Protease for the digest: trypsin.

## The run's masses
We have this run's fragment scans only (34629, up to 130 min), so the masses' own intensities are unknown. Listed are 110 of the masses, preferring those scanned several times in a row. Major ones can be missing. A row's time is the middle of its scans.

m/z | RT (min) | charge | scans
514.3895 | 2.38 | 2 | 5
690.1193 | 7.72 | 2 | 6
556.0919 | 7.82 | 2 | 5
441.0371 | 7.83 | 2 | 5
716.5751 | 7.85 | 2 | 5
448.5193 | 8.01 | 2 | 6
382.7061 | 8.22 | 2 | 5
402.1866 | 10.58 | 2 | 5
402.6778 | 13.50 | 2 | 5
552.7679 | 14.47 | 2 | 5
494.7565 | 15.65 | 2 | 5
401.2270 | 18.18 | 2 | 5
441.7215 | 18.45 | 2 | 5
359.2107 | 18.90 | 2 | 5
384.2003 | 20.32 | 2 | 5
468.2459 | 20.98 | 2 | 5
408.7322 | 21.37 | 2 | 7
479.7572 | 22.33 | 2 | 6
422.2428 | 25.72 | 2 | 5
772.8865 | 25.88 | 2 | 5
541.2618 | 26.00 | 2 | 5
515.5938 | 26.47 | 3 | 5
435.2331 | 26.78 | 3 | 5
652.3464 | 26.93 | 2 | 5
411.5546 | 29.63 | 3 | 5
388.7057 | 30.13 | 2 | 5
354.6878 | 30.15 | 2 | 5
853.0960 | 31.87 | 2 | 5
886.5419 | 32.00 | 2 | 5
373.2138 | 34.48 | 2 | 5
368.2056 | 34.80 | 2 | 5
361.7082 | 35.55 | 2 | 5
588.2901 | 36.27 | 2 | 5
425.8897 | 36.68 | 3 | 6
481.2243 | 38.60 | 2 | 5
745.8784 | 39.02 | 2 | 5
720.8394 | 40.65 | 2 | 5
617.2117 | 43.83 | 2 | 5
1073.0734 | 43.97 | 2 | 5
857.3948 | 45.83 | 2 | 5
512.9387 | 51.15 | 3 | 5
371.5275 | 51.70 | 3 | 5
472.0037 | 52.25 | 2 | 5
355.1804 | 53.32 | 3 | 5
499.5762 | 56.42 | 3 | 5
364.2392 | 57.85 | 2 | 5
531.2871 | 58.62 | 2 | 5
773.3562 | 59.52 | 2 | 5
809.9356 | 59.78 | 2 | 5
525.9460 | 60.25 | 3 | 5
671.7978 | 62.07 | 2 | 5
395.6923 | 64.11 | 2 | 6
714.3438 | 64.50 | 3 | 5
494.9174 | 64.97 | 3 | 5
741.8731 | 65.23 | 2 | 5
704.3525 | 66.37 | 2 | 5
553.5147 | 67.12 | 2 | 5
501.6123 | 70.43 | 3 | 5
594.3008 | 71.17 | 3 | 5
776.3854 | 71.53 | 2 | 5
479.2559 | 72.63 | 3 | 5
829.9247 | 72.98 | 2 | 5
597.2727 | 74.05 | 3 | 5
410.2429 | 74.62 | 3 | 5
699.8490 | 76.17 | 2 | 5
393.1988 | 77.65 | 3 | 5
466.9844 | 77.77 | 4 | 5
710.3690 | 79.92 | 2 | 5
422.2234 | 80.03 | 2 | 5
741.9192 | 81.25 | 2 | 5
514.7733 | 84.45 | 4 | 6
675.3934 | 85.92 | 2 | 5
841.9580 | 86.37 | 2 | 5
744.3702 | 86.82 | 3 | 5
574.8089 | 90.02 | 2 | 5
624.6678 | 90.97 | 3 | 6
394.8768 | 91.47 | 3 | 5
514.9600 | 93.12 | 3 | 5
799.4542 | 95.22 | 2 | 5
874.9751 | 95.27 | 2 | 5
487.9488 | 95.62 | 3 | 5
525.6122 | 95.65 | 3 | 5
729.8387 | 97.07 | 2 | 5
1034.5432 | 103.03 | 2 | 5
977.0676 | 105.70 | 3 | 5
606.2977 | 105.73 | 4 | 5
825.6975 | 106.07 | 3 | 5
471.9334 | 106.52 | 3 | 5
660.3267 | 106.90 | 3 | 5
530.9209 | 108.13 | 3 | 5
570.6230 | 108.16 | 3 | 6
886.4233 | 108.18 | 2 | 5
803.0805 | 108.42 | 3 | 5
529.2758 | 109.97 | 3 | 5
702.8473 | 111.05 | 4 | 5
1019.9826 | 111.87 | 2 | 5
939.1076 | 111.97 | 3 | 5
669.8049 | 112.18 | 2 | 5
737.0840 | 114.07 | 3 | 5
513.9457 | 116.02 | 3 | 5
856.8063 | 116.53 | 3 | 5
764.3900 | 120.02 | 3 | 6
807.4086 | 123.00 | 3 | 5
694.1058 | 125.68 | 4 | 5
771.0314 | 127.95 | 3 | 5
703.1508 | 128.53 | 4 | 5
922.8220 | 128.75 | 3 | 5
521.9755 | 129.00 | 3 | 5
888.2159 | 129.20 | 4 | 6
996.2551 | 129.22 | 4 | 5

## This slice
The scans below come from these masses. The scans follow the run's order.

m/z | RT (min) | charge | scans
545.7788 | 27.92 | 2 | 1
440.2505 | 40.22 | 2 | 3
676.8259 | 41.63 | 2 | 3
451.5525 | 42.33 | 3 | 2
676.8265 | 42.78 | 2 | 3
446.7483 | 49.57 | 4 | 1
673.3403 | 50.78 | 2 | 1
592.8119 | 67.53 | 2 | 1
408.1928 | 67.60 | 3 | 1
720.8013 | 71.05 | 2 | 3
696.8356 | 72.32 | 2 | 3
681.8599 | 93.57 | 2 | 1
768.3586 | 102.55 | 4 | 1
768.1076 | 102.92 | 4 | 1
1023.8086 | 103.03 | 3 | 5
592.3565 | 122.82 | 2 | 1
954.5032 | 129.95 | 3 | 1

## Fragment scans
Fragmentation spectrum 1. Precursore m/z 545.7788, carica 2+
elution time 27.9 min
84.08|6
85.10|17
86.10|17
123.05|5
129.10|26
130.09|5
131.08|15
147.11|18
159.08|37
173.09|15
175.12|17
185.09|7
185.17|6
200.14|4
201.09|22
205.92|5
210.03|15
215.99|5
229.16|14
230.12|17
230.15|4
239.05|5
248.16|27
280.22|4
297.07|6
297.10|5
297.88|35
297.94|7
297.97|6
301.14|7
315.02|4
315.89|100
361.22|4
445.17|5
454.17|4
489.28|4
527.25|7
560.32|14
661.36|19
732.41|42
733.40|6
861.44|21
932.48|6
Call: SAAEATAQSVR
Confidence in the match: 0.99
Assigned peaks: a2 (131.08) | b2 (159.08) | y1 (175.12) | b3 (230.12) | y3 (361.22) | y4 (489.28) | y5 (560.32) | y6 (661.36) | y7 (732.41) | y8 (861.44) | y9 (932.48)

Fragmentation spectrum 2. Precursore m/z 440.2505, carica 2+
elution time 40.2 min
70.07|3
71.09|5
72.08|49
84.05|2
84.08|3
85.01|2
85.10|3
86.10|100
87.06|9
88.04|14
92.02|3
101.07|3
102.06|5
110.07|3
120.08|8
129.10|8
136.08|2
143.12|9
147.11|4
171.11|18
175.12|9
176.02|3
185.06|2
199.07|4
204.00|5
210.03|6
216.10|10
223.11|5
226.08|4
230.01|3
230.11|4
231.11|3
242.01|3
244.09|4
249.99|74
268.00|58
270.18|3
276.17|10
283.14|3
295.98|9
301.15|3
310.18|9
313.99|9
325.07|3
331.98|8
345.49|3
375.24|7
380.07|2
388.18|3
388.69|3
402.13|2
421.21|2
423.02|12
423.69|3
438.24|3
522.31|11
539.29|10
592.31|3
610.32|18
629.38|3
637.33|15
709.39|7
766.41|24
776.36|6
Call: LGVATQYK
Confidence in the match: 0.90
Other possibilities: IGVATQYK (0.10)
Mass alone cannot separate the I and L versions.
Assigned peaks for the first candidate: imm(V) (72.08) | imm(Q-NH3) (84.05) | imm(K-NH3) (84.08) | imm(L/I) (86.10) | imm(Q) (101.07) | y1-H2O (129.10) | imm(Y) (136.08) | a2 (143.12) | y1 (147.11) | b2 (171.11) | internal TQ (230.11) | b3 (270.18) | internal ATQ-H2O (283.14) | internal ATQ (301.15) | y2 (310.18) | y3-NH3 (421.21) | y3 (438.24) | y4 (539.29) | y5-H2O (592.31) | y5 (610.32) | y6 (709.39) | y7 (766.41)

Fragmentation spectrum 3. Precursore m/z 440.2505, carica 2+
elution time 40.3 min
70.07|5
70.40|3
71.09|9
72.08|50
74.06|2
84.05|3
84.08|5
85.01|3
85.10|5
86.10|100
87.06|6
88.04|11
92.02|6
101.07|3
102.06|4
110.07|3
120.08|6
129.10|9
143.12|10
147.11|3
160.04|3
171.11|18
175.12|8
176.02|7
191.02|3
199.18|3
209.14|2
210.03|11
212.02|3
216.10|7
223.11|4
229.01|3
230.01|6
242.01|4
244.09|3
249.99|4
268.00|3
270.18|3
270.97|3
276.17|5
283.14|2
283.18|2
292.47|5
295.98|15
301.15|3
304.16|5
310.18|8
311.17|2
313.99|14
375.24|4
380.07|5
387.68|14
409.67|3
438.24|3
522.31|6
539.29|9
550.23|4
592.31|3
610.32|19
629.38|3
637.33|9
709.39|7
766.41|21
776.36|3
Same precursor as scan 2 and at about the same time. Shared peaks include that scan's b3, y1, y2, y3, y4, y5, y6 and y7.
Call: LGVATQYK
Confidence in the match: 0.90
Other possibilities: IGVATQYK (0.10)
Mass alone cannot separate the I and L versions.
Assigned peaks for the first candidate: imm(V) (72.08) | imm(T) (74.06) | imm(Q-NH3) (84.05) | imm(K-NH3) (84.08) | imm(L/I) (86.10) | imm(Q) (101.07) | y1-H2O (129.10) | a2 (143.12) | y1 (147.11) | b2 (171.11) | b3 (270.18) | internal ATQ-H2O (283.14) | internal ATQ (301.15) | y2 (310.18) | y3 (438.24) | y4 (539.29) | y5-H2O (592.31) | y5 (610.32) | y6 (709.39) | y7 (766.41)

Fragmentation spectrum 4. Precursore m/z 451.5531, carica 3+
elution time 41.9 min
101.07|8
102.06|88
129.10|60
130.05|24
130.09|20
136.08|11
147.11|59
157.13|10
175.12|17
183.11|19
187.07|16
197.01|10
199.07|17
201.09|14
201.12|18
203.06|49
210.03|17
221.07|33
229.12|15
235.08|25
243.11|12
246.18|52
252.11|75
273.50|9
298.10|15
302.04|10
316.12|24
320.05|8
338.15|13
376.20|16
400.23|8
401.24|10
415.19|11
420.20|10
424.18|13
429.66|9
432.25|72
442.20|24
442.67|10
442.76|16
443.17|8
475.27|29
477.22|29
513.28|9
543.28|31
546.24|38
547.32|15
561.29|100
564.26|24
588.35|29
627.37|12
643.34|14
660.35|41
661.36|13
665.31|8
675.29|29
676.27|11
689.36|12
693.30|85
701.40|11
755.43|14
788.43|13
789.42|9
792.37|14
Call: NHPAGSEVEGEVK
Confidence in the match: 0.99
Assigned peaks: imm(E) (102.06) | y1-H2O (129.10) | y1-NH3 (130.09) | y1 (147.11) | internal EG (187.07) | internal EV-CO (201.12) | internal EV (229.12) | b2-NH3 (235.08) | y2 (246.18) | b2 (252.11) | internal EGE-H2O (298.10) | internal EGE (316.12) | b7-H2O++ (338.15) | internal EVEG (415.19) | b4 (420.20) | y4 (432.25) | internal PAGSE (442.20) | b5 (477.22) | y5-H2O (543.28) | b6-H2O (546.24) | y5 (561.29) | b6 (564.26) | b7-H2O (675.29) | b7-NH3 (676.27) | b7 (693.30) | b8 (792.37)

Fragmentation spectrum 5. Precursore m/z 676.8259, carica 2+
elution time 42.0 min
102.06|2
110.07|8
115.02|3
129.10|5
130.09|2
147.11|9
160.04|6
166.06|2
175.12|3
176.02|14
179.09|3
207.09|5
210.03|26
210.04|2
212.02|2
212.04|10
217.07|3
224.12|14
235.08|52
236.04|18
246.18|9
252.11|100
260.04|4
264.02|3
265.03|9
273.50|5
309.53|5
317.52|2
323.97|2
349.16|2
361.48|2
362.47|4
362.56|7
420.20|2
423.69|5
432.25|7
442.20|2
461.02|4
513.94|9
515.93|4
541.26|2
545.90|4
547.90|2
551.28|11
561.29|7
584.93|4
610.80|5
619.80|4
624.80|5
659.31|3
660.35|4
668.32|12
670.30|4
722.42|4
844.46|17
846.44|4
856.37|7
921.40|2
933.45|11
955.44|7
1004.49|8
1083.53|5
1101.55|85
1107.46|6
Same neutral mass as scan 4, at another charge and at about the same time. The peaks in common include that scan's b2, b4, y1, y2, y4 and y5.
Call: NHPAGSEVEGEVK
Confidence in the match: 0.99
Assigned peaks: imm(E) (102.06) | imm(H) (110.07) | y1-H2O (129.10) | y1-NH3 (130.09) | y1 (147.11) | a2 (224.12) | b2-NH3 (235.08) | y2 (246.18) | b2 (252.11) | b3 (349.16) | b4 (420.20) | y4 (432.25) | internal PAGSE (442.20) | internal PAGSEV (541.26) | y11++ (551.28) | y5 (561.29) | y12-H2O++ (610.80) | y12++ (619.80) | y6 (660.35) | prec-NH3++ (668.32) | b9 (921.40) | y9 (933.45) | y10 (1004.49) | y11-H2O (1083.53) | y11 (1101.55) | b11 (1107.46)

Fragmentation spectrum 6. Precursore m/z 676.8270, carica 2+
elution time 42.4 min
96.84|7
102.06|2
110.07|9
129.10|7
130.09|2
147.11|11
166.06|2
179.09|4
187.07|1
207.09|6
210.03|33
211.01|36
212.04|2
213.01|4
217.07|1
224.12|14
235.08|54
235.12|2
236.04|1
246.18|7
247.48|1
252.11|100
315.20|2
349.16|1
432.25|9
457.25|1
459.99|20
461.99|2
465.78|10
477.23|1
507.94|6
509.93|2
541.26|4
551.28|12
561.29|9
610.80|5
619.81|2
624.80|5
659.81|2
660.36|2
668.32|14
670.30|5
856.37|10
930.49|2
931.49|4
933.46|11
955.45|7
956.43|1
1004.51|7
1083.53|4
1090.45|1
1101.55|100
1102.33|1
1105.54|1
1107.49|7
Same neutral mass as scan 4, in a different charge state. Recurring here: scan 4's b2, b5, y1, y2, y4 and y5.
Call: NHPAGSEVEGEVK
Confidence in the match: 0.99
Assigned peaks: imm(E) (102.06) | imm(H) (110.07) | y1-H2O (129.10) | y1-NH3 (130.09) | y1 (147.11) | internal EG (187.07) | a2 (224.12) | b2-NH3 (235.08) | internal HP (235.12) | y2 (246.18) | b2 (252.11) | b3 (349.16) | y4 (432.25) | b5 (477.23) | internal PAGSEV (541.26) | y11++ (551.28) | y5 (561.29) | y12-H2O++ (610.80) | y12++ (619.81) | y6 (660.36) | prec-NH3++ (668.32) | y9 (933.46) | y10 (1004.51) | y11-H2O (1083.53) | b11-NH3 (1090.45) | y11 (1101.55) | b11 (1107.49)

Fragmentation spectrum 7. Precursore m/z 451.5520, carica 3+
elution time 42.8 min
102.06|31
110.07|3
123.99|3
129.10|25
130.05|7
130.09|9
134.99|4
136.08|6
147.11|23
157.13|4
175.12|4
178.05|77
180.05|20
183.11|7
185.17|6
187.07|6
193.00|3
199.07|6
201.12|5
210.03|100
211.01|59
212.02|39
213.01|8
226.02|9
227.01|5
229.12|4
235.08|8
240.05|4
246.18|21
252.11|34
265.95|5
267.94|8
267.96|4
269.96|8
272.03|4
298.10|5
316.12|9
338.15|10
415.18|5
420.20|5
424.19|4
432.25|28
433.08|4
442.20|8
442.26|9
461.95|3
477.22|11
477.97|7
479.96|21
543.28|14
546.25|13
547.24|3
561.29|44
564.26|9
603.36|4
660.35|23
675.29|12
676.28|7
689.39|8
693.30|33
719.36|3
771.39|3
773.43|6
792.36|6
The same neutral mass as scan 5, at another charge. Recurring here: scan 5's b2, b4, y1, y2, y4, y5 and y6.
Call: NHPAGSEVEGEVK
Confidence in the match: 0.99
Assigned peaks: imm(E) (102.06) | imm(H) (110.07) | y1-H2O (129.10) | y1-NH3 (130.09) | y1 (147.11) | b2-NH3 (235.08) | y2 (246.18) | b2 (252.11) | internal EGE-H2O (298.10) | internal EGE (316.12) | b7-H2O++ (338.15) | internal EVEG (415.18) | b4 (420.20) | y4 (432.25) | internal PAGSE (442.20) | b5 (477.22) | y5-H2O (543.28) | b6-H2O (546.25) | y5 (561.29) | b6 (564.26) | y6 (660.35) | b7-H2O (675.29) | b7-NH3 (676.28) | b7 (693.30) | y7-H2O (771.39) | b8 (792.36)

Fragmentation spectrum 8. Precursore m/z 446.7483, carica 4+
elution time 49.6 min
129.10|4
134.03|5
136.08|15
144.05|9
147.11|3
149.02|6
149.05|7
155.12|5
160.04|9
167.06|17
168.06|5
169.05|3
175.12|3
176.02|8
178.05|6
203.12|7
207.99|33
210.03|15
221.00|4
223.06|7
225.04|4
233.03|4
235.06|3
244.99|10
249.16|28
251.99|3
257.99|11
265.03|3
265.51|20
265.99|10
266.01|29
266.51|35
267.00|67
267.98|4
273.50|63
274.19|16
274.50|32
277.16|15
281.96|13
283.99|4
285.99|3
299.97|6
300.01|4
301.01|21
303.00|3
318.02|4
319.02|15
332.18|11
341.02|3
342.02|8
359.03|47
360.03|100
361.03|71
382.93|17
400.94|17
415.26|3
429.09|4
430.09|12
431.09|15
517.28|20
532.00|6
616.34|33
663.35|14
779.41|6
Call: none found

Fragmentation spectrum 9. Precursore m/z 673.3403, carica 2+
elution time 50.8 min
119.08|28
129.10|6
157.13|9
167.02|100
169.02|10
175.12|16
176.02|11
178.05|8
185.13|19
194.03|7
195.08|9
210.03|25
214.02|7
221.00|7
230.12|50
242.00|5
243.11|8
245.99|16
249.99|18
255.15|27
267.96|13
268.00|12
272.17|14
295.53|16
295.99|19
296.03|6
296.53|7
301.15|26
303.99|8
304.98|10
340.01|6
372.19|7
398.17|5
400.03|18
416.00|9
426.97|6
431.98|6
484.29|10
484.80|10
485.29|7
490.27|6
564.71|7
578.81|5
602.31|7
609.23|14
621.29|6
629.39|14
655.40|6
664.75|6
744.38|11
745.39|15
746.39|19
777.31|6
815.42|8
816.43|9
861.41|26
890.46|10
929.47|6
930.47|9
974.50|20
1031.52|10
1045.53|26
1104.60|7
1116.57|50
Call: TQAALDQQSLDR
Confidence in the match: 0.99
Assigned peaks: y1 (175.12) | b2 (230.12) | b3 (301.15) | b4 (372.19) | y4 (490.27) | y6 (746.39) | y7 (861.41) | y8 (974.50) | y9 (1045.53) | y10 (1116.57)
Probable second peptide in the scan: LAETNAAAMAQPR, charge 2, m/z 672.34; its peaks: b2 (185.13) | y2 (272.17) | y5 (602.31) | y7 (744.38) | y8 (815.42) | y9 (929.47)

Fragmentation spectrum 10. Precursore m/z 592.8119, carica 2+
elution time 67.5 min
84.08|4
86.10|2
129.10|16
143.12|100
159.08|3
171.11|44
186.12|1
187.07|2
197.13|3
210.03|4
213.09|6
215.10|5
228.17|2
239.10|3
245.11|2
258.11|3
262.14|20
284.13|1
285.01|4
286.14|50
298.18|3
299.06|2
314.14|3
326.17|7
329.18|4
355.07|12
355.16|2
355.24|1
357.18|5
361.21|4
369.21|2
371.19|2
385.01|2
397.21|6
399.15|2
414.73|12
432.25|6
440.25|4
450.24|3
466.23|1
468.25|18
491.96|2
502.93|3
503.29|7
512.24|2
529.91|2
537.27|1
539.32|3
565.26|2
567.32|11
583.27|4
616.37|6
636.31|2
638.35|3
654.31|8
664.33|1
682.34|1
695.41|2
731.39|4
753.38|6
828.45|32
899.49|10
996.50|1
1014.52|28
Call: AVDAPDIAAVKD
Confidence in the match: 0.99
Assigned peaks: imm(K-NH3) (84.08) | imm(L/I) (86.10) | a2 (143.12) | internal DA-CO (159.08) | b2 (171.11) | internal DA (187.07) | internal PD (213.09) | internal VD (215.10) | internal VK (228.17) | y2-NH3 (245.11) | y2 (262.14) | internal DAP (284.13) | b3 (286.14) | internal PDI (326.17) | a4 (329.18) | internal IAAV (355.24) | b4 (357.18) | y3 (361.21) | internal DIAA (371.19) | internal APDI (397.21) | internal DAPD (399.15) | y8++ (414.73) | y4 (432.25) | y9++ (450.24) | internal PDIAA (468.25) | y5 (503.29) | internal PDIAAV (567.32) | y6 (616.37) | b7-H2O (664.33) | b7 (682.34) | y7 (731.39) | b8 (753.38) | y8 (828.45) | y9 (899.49) | y10-H2O (996.50) | y10 (1014.52)

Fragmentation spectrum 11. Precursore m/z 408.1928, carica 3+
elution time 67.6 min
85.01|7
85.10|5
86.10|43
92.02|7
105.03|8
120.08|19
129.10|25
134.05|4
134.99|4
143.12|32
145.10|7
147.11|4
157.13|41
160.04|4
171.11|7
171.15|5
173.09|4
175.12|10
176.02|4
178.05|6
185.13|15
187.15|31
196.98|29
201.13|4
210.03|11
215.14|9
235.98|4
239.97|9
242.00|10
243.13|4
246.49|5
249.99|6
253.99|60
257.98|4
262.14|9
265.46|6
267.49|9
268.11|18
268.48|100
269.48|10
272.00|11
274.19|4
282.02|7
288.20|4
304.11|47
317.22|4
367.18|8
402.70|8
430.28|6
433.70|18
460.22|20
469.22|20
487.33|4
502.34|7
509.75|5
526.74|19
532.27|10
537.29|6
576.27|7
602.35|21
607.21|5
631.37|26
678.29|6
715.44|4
Relative to scan 10, the neutral mass is about 37.95 Da heavier. Recurring here: scan 10's b2 and y2. Moved by the same mass, divided by the ion's charge: that scan's y8++ to 433.70, y9++ to 469.22.
Call: AVDAPDIAAVKD plus a calcium ion in place of two protons (+37.947 Da), site not determined
Confidence in the match: 0.90
Assigned peaks: imm(L/I) (86.10) | y1 (134.05) | a2 (143.12) | b2 (171.11) | y2 (262.14) | y8++ (433.70) | y9-H2O++ (460.22) | y9++ (469.22) | y10++ (526.74) | y11++ (576.27) | b6 (607.21)

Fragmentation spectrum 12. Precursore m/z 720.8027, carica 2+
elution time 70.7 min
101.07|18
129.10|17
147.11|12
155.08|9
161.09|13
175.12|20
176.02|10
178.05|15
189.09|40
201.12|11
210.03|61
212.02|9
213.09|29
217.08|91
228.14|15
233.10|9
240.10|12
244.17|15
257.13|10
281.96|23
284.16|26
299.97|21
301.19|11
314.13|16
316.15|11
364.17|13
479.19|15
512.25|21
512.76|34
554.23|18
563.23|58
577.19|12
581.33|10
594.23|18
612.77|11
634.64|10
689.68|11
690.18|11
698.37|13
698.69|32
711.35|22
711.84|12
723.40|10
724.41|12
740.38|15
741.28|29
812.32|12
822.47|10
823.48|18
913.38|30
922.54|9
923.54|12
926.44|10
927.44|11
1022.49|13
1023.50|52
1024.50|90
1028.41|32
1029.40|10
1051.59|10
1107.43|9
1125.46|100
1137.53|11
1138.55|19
Call: TDVPDTAFDDC[Carbamidomethyl]GK
Confidence in the match: 0.99
Assigned peaks: y1-H2O (129.10) | y1 (147.11) | a2 (189.09) | b2 (217.08) | internal PDT (314.13) | b3 (316.15) | y3 (364.17) | y4 (479.19) | y10-H2O++ (554.23) | y10++ (563.23) | y5 (594.23) | y11++ (612.77) | y7 (812.32) | y8 (913.38) | y9 (1028.41) | y10 (1125.46)

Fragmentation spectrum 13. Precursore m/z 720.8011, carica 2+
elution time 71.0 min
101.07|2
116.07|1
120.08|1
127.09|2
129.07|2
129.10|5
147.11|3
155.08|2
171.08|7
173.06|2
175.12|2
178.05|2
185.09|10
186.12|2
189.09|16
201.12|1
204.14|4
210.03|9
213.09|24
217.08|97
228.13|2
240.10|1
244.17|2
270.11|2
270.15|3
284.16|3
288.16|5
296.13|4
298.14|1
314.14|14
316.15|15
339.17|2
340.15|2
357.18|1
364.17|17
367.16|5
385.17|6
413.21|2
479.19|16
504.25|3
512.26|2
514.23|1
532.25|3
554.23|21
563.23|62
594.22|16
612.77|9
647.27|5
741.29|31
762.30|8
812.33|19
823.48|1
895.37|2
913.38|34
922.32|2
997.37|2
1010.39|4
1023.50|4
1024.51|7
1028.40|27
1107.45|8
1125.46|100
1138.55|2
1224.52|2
Same precursor as scan 12 and at about the same time. Shared peaks include that scan's y4, y5, y7, y8, y9, y10, y10++ and y11++.
Call: TDVPDTAFDDC[Carbamidomethyl]GK
Confidence in the match: 0.99
Assigned peaks: imm(F) (120.08) | y1-H2O (129.10) | y1 (147.11) | internal PD-CO (185.09) | y2-H2O (186.12) | a2 (189.09) | y2 (204.14) | internal PD (213.09) | b2 (217.08) | a3 (288.16) | internal PDT-H2O (296.13) | b3-H2O (298.14) | internal PDT (314.14) | b3 (316.15) | y3 (364.17) | internal PDTA (385.17) | b4 (413.21) | y4 (479.19) | internal PDTAF (532.25) | y10-H2O++ (554.23) | y10++ (563.23) | y5 (594.22) | y11++ (612.77) | internal PDTAFD (647.27) | y6 (741.29) | y7 (812.33) | y8-H2O (895.37) | y8 (913.38) | y9-H2O (1010.39) | y9 (1028.40) | y10-H2O (1107.45) | y10 (1125.46) | y11 (1224.52)

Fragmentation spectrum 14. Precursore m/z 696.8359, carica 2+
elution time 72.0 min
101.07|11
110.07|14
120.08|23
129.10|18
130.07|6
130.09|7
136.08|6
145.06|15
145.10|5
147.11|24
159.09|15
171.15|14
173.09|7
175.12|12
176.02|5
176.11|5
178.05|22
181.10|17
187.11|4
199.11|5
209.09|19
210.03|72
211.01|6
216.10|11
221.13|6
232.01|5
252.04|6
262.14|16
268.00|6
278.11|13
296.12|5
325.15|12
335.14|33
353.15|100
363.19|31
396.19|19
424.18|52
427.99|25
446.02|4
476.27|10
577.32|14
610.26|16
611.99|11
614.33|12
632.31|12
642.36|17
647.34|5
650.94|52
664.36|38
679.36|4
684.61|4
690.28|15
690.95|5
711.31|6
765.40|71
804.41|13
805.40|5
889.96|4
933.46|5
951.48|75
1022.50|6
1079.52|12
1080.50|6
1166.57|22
Call: EPSGAWTSTITDK
Confidence in the match: 0.99
Assigned peaks: y1-H2O (129.10) | y1-NH3 (130.09) | internal SG (145.06) | y1 (147.11) | imm(W) (159.09) | a2 (199.11) | b2-H2O (209.09) | internal SGA (216.10) | y2 (262.14) | b3-H2O (296.12) | b4-H2O (353.15) | y3 (363.19) | b5-H2O (424.18) | y4 (476.27) | y5 (577.32) | b6-H2O (610.26) | y12++ (632.31) | y6-NH3 (647.34) | y6 (664.36) | b7-H2O (711.31) | y7 (765.40) | y8-H2O (933.46) | y8 (951.48) | y11 (1166.57)

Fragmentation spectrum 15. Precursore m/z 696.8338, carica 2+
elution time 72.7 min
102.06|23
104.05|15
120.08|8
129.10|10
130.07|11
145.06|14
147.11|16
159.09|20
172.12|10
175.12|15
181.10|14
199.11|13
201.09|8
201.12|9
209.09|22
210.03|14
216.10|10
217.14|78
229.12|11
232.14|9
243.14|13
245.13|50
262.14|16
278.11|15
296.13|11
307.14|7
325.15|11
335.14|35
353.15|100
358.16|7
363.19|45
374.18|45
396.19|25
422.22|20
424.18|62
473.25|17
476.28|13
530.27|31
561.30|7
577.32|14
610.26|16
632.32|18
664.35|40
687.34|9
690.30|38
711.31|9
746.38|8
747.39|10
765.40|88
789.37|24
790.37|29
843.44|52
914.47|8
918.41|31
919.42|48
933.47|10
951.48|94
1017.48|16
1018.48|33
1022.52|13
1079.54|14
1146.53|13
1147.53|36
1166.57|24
The same precursor as scan 14. Recurring here: scan 14's y3, y4, y5, y6, y7, y8, y11 and y12++.
Call: EPSGAWTSTITDK
Confidence in the match: 0.99
Assigned peaks: a1 (102.06) | y1-H2O (129.10) | internal SG (145.06) | y1 (147.11) | imm(W) (159.09) | a2 (199.11) | b2-H2O (209.09) | internal SGA (216.10) | y2 (262.14) | b3-H2O (296.13) | b4-H2O (353.15) | y3 (363.19) | b5-H2O (424.18) | y4 (476.28) | y5 (577.32) | b6-H2O (610.26) | y12++ (632.32) | y6 (664.35) | b7-H2O (711.31) | y7-H2O (747.39) | y7 (765.40) | y8-H2O (933.47) | y8 (951.48) | y9 (1022.52) | y10 (1079.54) | y11 (1166.57)
Probable second peptide in the scan: MLEVEVC[Carbamidomethyl]GPGSGR, charge 2, m/z 695.83; its peaks: y1 (175.12) | y2 (232.14) | b2 (245.13) | b3 (374.18) | b4 (473.25) | y6 (530.27) | y7 (690.30) | y8 (789.37) | b8 (918.41) | y10 (1017.48) | y11 (1146.53)

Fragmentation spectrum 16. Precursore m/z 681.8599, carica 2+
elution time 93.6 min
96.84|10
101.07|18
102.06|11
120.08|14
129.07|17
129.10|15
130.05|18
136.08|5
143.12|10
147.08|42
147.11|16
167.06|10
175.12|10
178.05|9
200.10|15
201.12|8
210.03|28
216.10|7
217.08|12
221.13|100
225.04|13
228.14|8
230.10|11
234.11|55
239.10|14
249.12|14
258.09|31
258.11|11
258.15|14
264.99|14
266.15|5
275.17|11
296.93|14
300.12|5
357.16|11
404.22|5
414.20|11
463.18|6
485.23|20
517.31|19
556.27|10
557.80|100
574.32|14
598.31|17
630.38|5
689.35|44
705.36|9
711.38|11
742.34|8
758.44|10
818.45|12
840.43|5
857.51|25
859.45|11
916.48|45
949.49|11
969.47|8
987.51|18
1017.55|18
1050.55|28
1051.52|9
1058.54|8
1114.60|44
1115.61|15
Call: TFPC[Carbamidomethyl]VQILEQK
Confidence in the match: 0.99
Assigned peaks: imm(Q) (101.07) | imm(E) (102.06) | imm(F) (120.08) | y1-H2O (129.10) | y1 (147.11) | a2 (221.13) | b2 (249.12) | y2-NH3 (258.15) | y2 (275.17) | internal PC[Carbamidomethyl]V (357.16) | y3 (404.22) | y4 (517.31) | y9++ (557.80) | internal PC[Carbamidomethyl]VQI (598.31) | y5 (630.38) | y6 (758.44) | y7 (857.51) | y8 (1017.55) | y9 (1114.60)

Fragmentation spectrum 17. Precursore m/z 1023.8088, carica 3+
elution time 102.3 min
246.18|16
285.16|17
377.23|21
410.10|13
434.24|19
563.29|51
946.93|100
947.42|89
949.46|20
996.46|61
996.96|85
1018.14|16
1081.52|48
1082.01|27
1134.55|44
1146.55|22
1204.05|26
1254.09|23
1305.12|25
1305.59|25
Call: LGSGFTTDEGLVGGSAYDAHGQAISDADMVK
Confidence in the match: 0.90
Assigned peaks: y2 (246.18) | y3 (377.23) | b6 (563.29) | y19++ (946.93) | b10-H2O (947.42) | y9 (949.46) | y20++ (996.46) | b21++ (996.96) | prec-NH3+++ (1018.14) | y22++ (1081.52) | y11 (1134.55) | b26++ (1254.09)

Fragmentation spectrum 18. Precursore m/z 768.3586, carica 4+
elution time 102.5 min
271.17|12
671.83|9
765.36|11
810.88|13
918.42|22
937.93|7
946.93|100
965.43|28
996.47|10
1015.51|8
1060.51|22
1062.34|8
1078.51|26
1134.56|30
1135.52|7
Call: LGSGFTTDEGLVGGSAYDAHGQAISDADMVK isolated at M+1
Confidence in the match: 0.60
Assigned peaks: y13++ (671.83) | y7 (765.36) | y15++ (810.88) | y18++ (918.42) | y19-H2O++ (937.93) | y19++ (946.93) | b10 (965.43) | y20++ (996.47) | b11-H2O (1060.51) | b11 (1078.51) | y11 (1134.56)

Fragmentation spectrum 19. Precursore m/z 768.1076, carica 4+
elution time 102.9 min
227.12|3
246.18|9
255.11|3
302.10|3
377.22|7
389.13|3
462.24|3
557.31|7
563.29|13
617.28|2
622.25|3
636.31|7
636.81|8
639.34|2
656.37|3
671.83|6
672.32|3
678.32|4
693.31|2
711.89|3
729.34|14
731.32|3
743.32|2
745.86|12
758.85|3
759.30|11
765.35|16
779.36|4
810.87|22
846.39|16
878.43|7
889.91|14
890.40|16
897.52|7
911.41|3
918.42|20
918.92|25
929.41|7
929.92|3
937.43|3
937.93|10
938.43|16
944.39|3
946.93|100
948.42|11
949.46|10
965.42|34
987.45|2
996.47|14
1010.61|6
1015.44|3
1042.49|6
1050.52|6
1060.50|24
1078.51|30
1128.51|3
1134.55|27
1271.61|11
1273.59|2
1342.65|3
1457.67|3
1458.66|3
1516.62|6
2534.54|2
Same neutral mass as scan 17, at another charge. Recurring here: that scan's b6, y2, y3, y9, y11, y19++ and y20++.
Call: LGSGFTTDEGLVGGSAYDAHGQAISDADMVK
Confidence in the match: 0.99
Assigned peaks: y2 (246.18) | internal DEG (302.10) | y3 (377.22) | internal SDAD (389.13) | b5 (462.24) | b6 (563.29) | y12++ (636.31) | y12++ 13C (636.81) | y13++ (671.83) | y6 (678.32) | y14++ (729.34) | y7 (765.35) | b8 (779.36) | y15++ (810.87) | y16++ (846.39) | y8 (878.43) | y17++ (889.91) | b9-H2O (890.40) | y18++ (918.42) | y18++ 13C (918.92) | a10 (937.43) | y19-H2O++ (937.93) | y19-NH3++ (938.43) | y19++ (946.93) | y9 (949.46) | b10 (965.42) | y20-H2O++ (987.45) | y20++ (996.47) | a11 (1050.52) | b11-H2O (1060.50) | b11 (1078.51) | y11 (1134.55) | y12 (1271.61) | b14-H2O (1273.59) | y13 (1342.65) | y14 (1457.67)
Probable second peptide in the scan: LPEDAIQLVPVADR, charge 2, m/z 768.42; its peaks: y5 (557.31) | b6 (639.34) | y6 (656.37) | y8 (897.52) | y9 (1010.61)

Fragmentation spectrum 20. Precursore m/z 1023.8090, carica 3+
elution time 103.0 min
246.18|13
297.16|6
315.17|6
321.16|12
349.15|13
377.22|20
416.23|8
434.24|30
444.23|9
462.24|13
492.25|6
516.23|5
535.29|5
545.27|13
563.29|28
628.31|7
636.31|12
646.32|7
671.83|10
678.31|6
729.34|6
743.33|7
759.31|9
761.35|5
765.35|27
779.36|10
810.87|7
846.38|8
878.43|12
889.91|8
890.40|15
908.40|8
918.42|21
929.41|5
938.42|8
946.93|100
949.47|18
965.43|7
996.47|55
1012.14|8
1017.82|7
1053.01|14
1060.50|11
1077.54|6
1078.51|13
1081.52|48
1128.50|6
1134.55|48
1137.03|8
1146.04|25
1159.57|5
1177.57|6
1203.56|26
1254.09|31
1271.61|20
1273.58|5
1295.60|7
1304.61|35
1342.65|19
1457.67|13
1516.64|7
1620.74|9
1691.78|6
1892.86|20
Same precursor as scan 17. Recurring here: scan 17's b26++, y2, y3, y9, y11, y19++, y20++ and y22++.
Call: LGSGFTTDEGLVGGSAYDAHGQAISDADMVK
Confidence in the match: 0.99
Assigned peaks: y2 (246.18) | b4-H2O (297.16) | b4 (315.17) | internal GSGF (349.15) | y3 (377.22) | a5 (434.24) | b5-H2O (444.23) | b5 (462.24) | y4 (492.25) | a6 (535.29) | b6-H2O (545.27) | b6 (563.29) | y12++ (636.31) | b7-H2O (646.32) | y13++ (671.83) | y6 (678.31) | y14++ (729.34) | b8-H2O (761.35) | y7 (765.35) | b8 (779.36) | y15++ (810.87) | y16++ (846.38) | y8 (878.43) | y17++ (889.91) | b9-H2O (890.40) | b9 (908.40) | y18++ (918.42) | y19-NH3++ (938.42) | y19++ (946.93) | y9 (949.47) | b10 (965.43) | y20++ (996.47) | prec-H2O+++ (1017.82) | y21++ (1053.01) | b11-H2O (1060.50) | y10 (1077.54) | b11 (1078.51) | y22++ (1081.52) | y11 (1134.55) | y23-H2O++ (1137.03) | y23++ (1146.04) | b12-H2O (1159.57) | b12 (1177.57) | y24++ (1203.56) | b26++ (1254.09) | y12 (1271.61) | y26-H2O++ (1295.60) | y26++ (1304.61) | y13 (1342.65) | y14 (1457.67) | y15 (1620.74) | y16 (1691.78) | y19 (1892.86)

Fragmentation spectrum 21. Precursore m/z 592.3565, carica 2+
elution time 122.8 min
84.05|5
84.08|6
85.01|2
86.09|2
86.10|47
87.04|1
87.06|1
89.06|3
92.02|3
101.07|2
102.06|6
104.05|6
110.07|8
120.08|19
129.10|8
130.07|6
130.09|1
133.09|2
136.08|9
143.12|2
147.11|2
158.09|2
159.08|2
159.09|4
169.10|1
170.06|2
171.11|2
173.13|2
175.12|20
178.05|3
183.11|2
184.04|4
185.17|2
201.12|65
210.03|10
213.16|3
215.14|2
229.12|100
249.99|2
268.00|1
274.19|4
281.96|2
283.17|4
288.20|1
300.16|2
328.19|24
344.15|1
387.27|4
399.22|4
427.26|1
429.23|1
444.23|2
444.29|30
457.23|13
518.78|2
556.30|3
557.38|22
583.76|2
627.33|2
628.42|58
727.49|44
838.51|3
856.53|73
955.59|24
Call: DLVEVAIGLVR
Confidence in the match: 0.99
Assigned peaks: imm(E-H2O) (84.05) | imm(L/I) (86.10) | imm(E) (102.06) | internal VA-CO (143.12) | y1-NH3 (158.09) | internal VA (171.11) | y1 (175.12) | internal LV-CO (185.17) | a2 (201.12) | internal LV (213.16) | b2 (229.12) | y2 (274.19) | internal EVA (300.16) | b3 (328.19) | y3 (387.27) | internal VEVA (399.22) | y4-NH3 (427.26) | a4 (429.23) | y4 (444.29) | b4 (457.23) | b5 (556.30) | y5 (557.38) | b6 (627.33) | y6 (628.42) | y7 (727.49) | y8 (856.53) | y9 (955.59)

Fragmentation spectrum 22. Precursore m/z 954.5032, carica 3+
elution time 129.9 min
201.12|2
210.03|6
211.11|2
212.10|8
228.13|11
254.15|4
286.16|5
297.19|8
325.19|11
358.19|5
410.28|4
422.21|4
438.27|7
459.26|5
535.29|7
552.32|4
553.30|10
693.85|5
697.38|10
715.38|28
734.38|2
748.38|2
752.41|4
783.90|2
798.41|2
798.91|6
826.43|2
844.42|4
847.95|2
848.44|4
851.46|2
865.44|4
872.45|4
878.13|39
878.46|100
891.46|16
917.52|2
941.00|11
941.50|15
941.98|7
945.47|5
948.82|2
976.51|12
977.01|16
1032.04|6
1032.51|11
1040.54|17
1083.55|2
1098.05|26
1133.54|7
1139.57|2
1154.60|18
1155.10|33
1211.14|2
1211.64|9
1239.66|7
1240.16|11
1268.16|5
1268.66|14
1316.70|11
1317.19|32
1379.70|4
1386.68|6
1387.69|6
Call: LNPGGLLDQAVSVSDTFLDRGEIVSTR isolated at M+2
Confidence in the match: 0.99
Assigned peaks: b2-NH3 (211.11) | internal PGG (212.10) | b2 (228.13) | a3 (297.19) | b3 (325.19) | b5-NH3 (422.21) | internal PGGLL (438.27) | y8++ (459.26) | b6-NH3 (535.29) | b6 (552.32) | internal PGGLLD (553.30) | y12++ (697.38) | y14++ (798.41) | y14++ 13C (798.91) | y15++ (847.95) | y25+++ (878.13) | y25+++ 13C (878.46) | y16++ (891.46) | y8 (917.52) | y17++ (941.00) | y17++ 13C (941.50) | y18++ (976.51) | y18++ 13C (977.01) | y19-NH3++ (1032.04) | y19++ (1040.54) | y20++ (1098.05) | y21++ (1154.60) | y21++ 13C (1155.10) | y22++ (1211.14) | y22++ 13C (1211.64) | y23++ (1239.66) | b24-H2O++ (1240.16) | y24++ (1268.16) | y24++ 13C (1268.66) | y25++ (1316.70)

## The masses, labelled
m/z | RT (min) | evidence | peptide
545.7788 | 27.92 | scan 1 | SAAEATAQSVR
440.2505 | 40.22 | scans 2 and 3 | LGVATQYK
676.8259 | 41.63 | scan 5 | NHPAGSEVEGEVK
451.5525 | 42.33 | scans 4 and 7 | NHPAGSEVEGEVK
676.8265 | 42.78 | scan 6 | NHPAGSEVEGEVK
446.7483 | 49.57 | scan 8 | unknown
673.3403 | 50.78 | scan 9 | TQAALDQQSLDR
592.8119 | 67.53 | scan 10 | AVDAPDIAAVKD
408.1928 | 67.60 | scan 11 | AVDAPDIAAVKD + a calcium ion in place of two protons (+37.947 Da) (site open)
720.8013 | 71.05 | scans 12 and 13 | TDVPDTAFDDC[Carbamidomethyl]GK
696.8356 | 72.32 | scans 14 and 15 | EPSGAWTSTITDK
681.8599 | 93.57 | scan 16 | TFPC[Carbamidomethyl]VQILEQK
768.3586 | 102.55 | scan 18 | LGSGFTTDEGLVGGSAYDAHGQAISDADMVK isolated at M+1 (uncertain)
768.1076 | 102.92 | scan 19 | LGSGFTTDEGLVGGSAYDAHGQAISDADMVK
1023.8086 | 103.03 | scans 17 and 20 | LGSGFTTDEGLVGGSAYDAHGQAISDADMVK
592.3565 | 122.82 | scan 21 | DLVEVAIGLVR
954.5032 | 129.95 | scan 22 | LNPGGLLDQAVSVSDTFLDRGEIVSTR isolated at M+2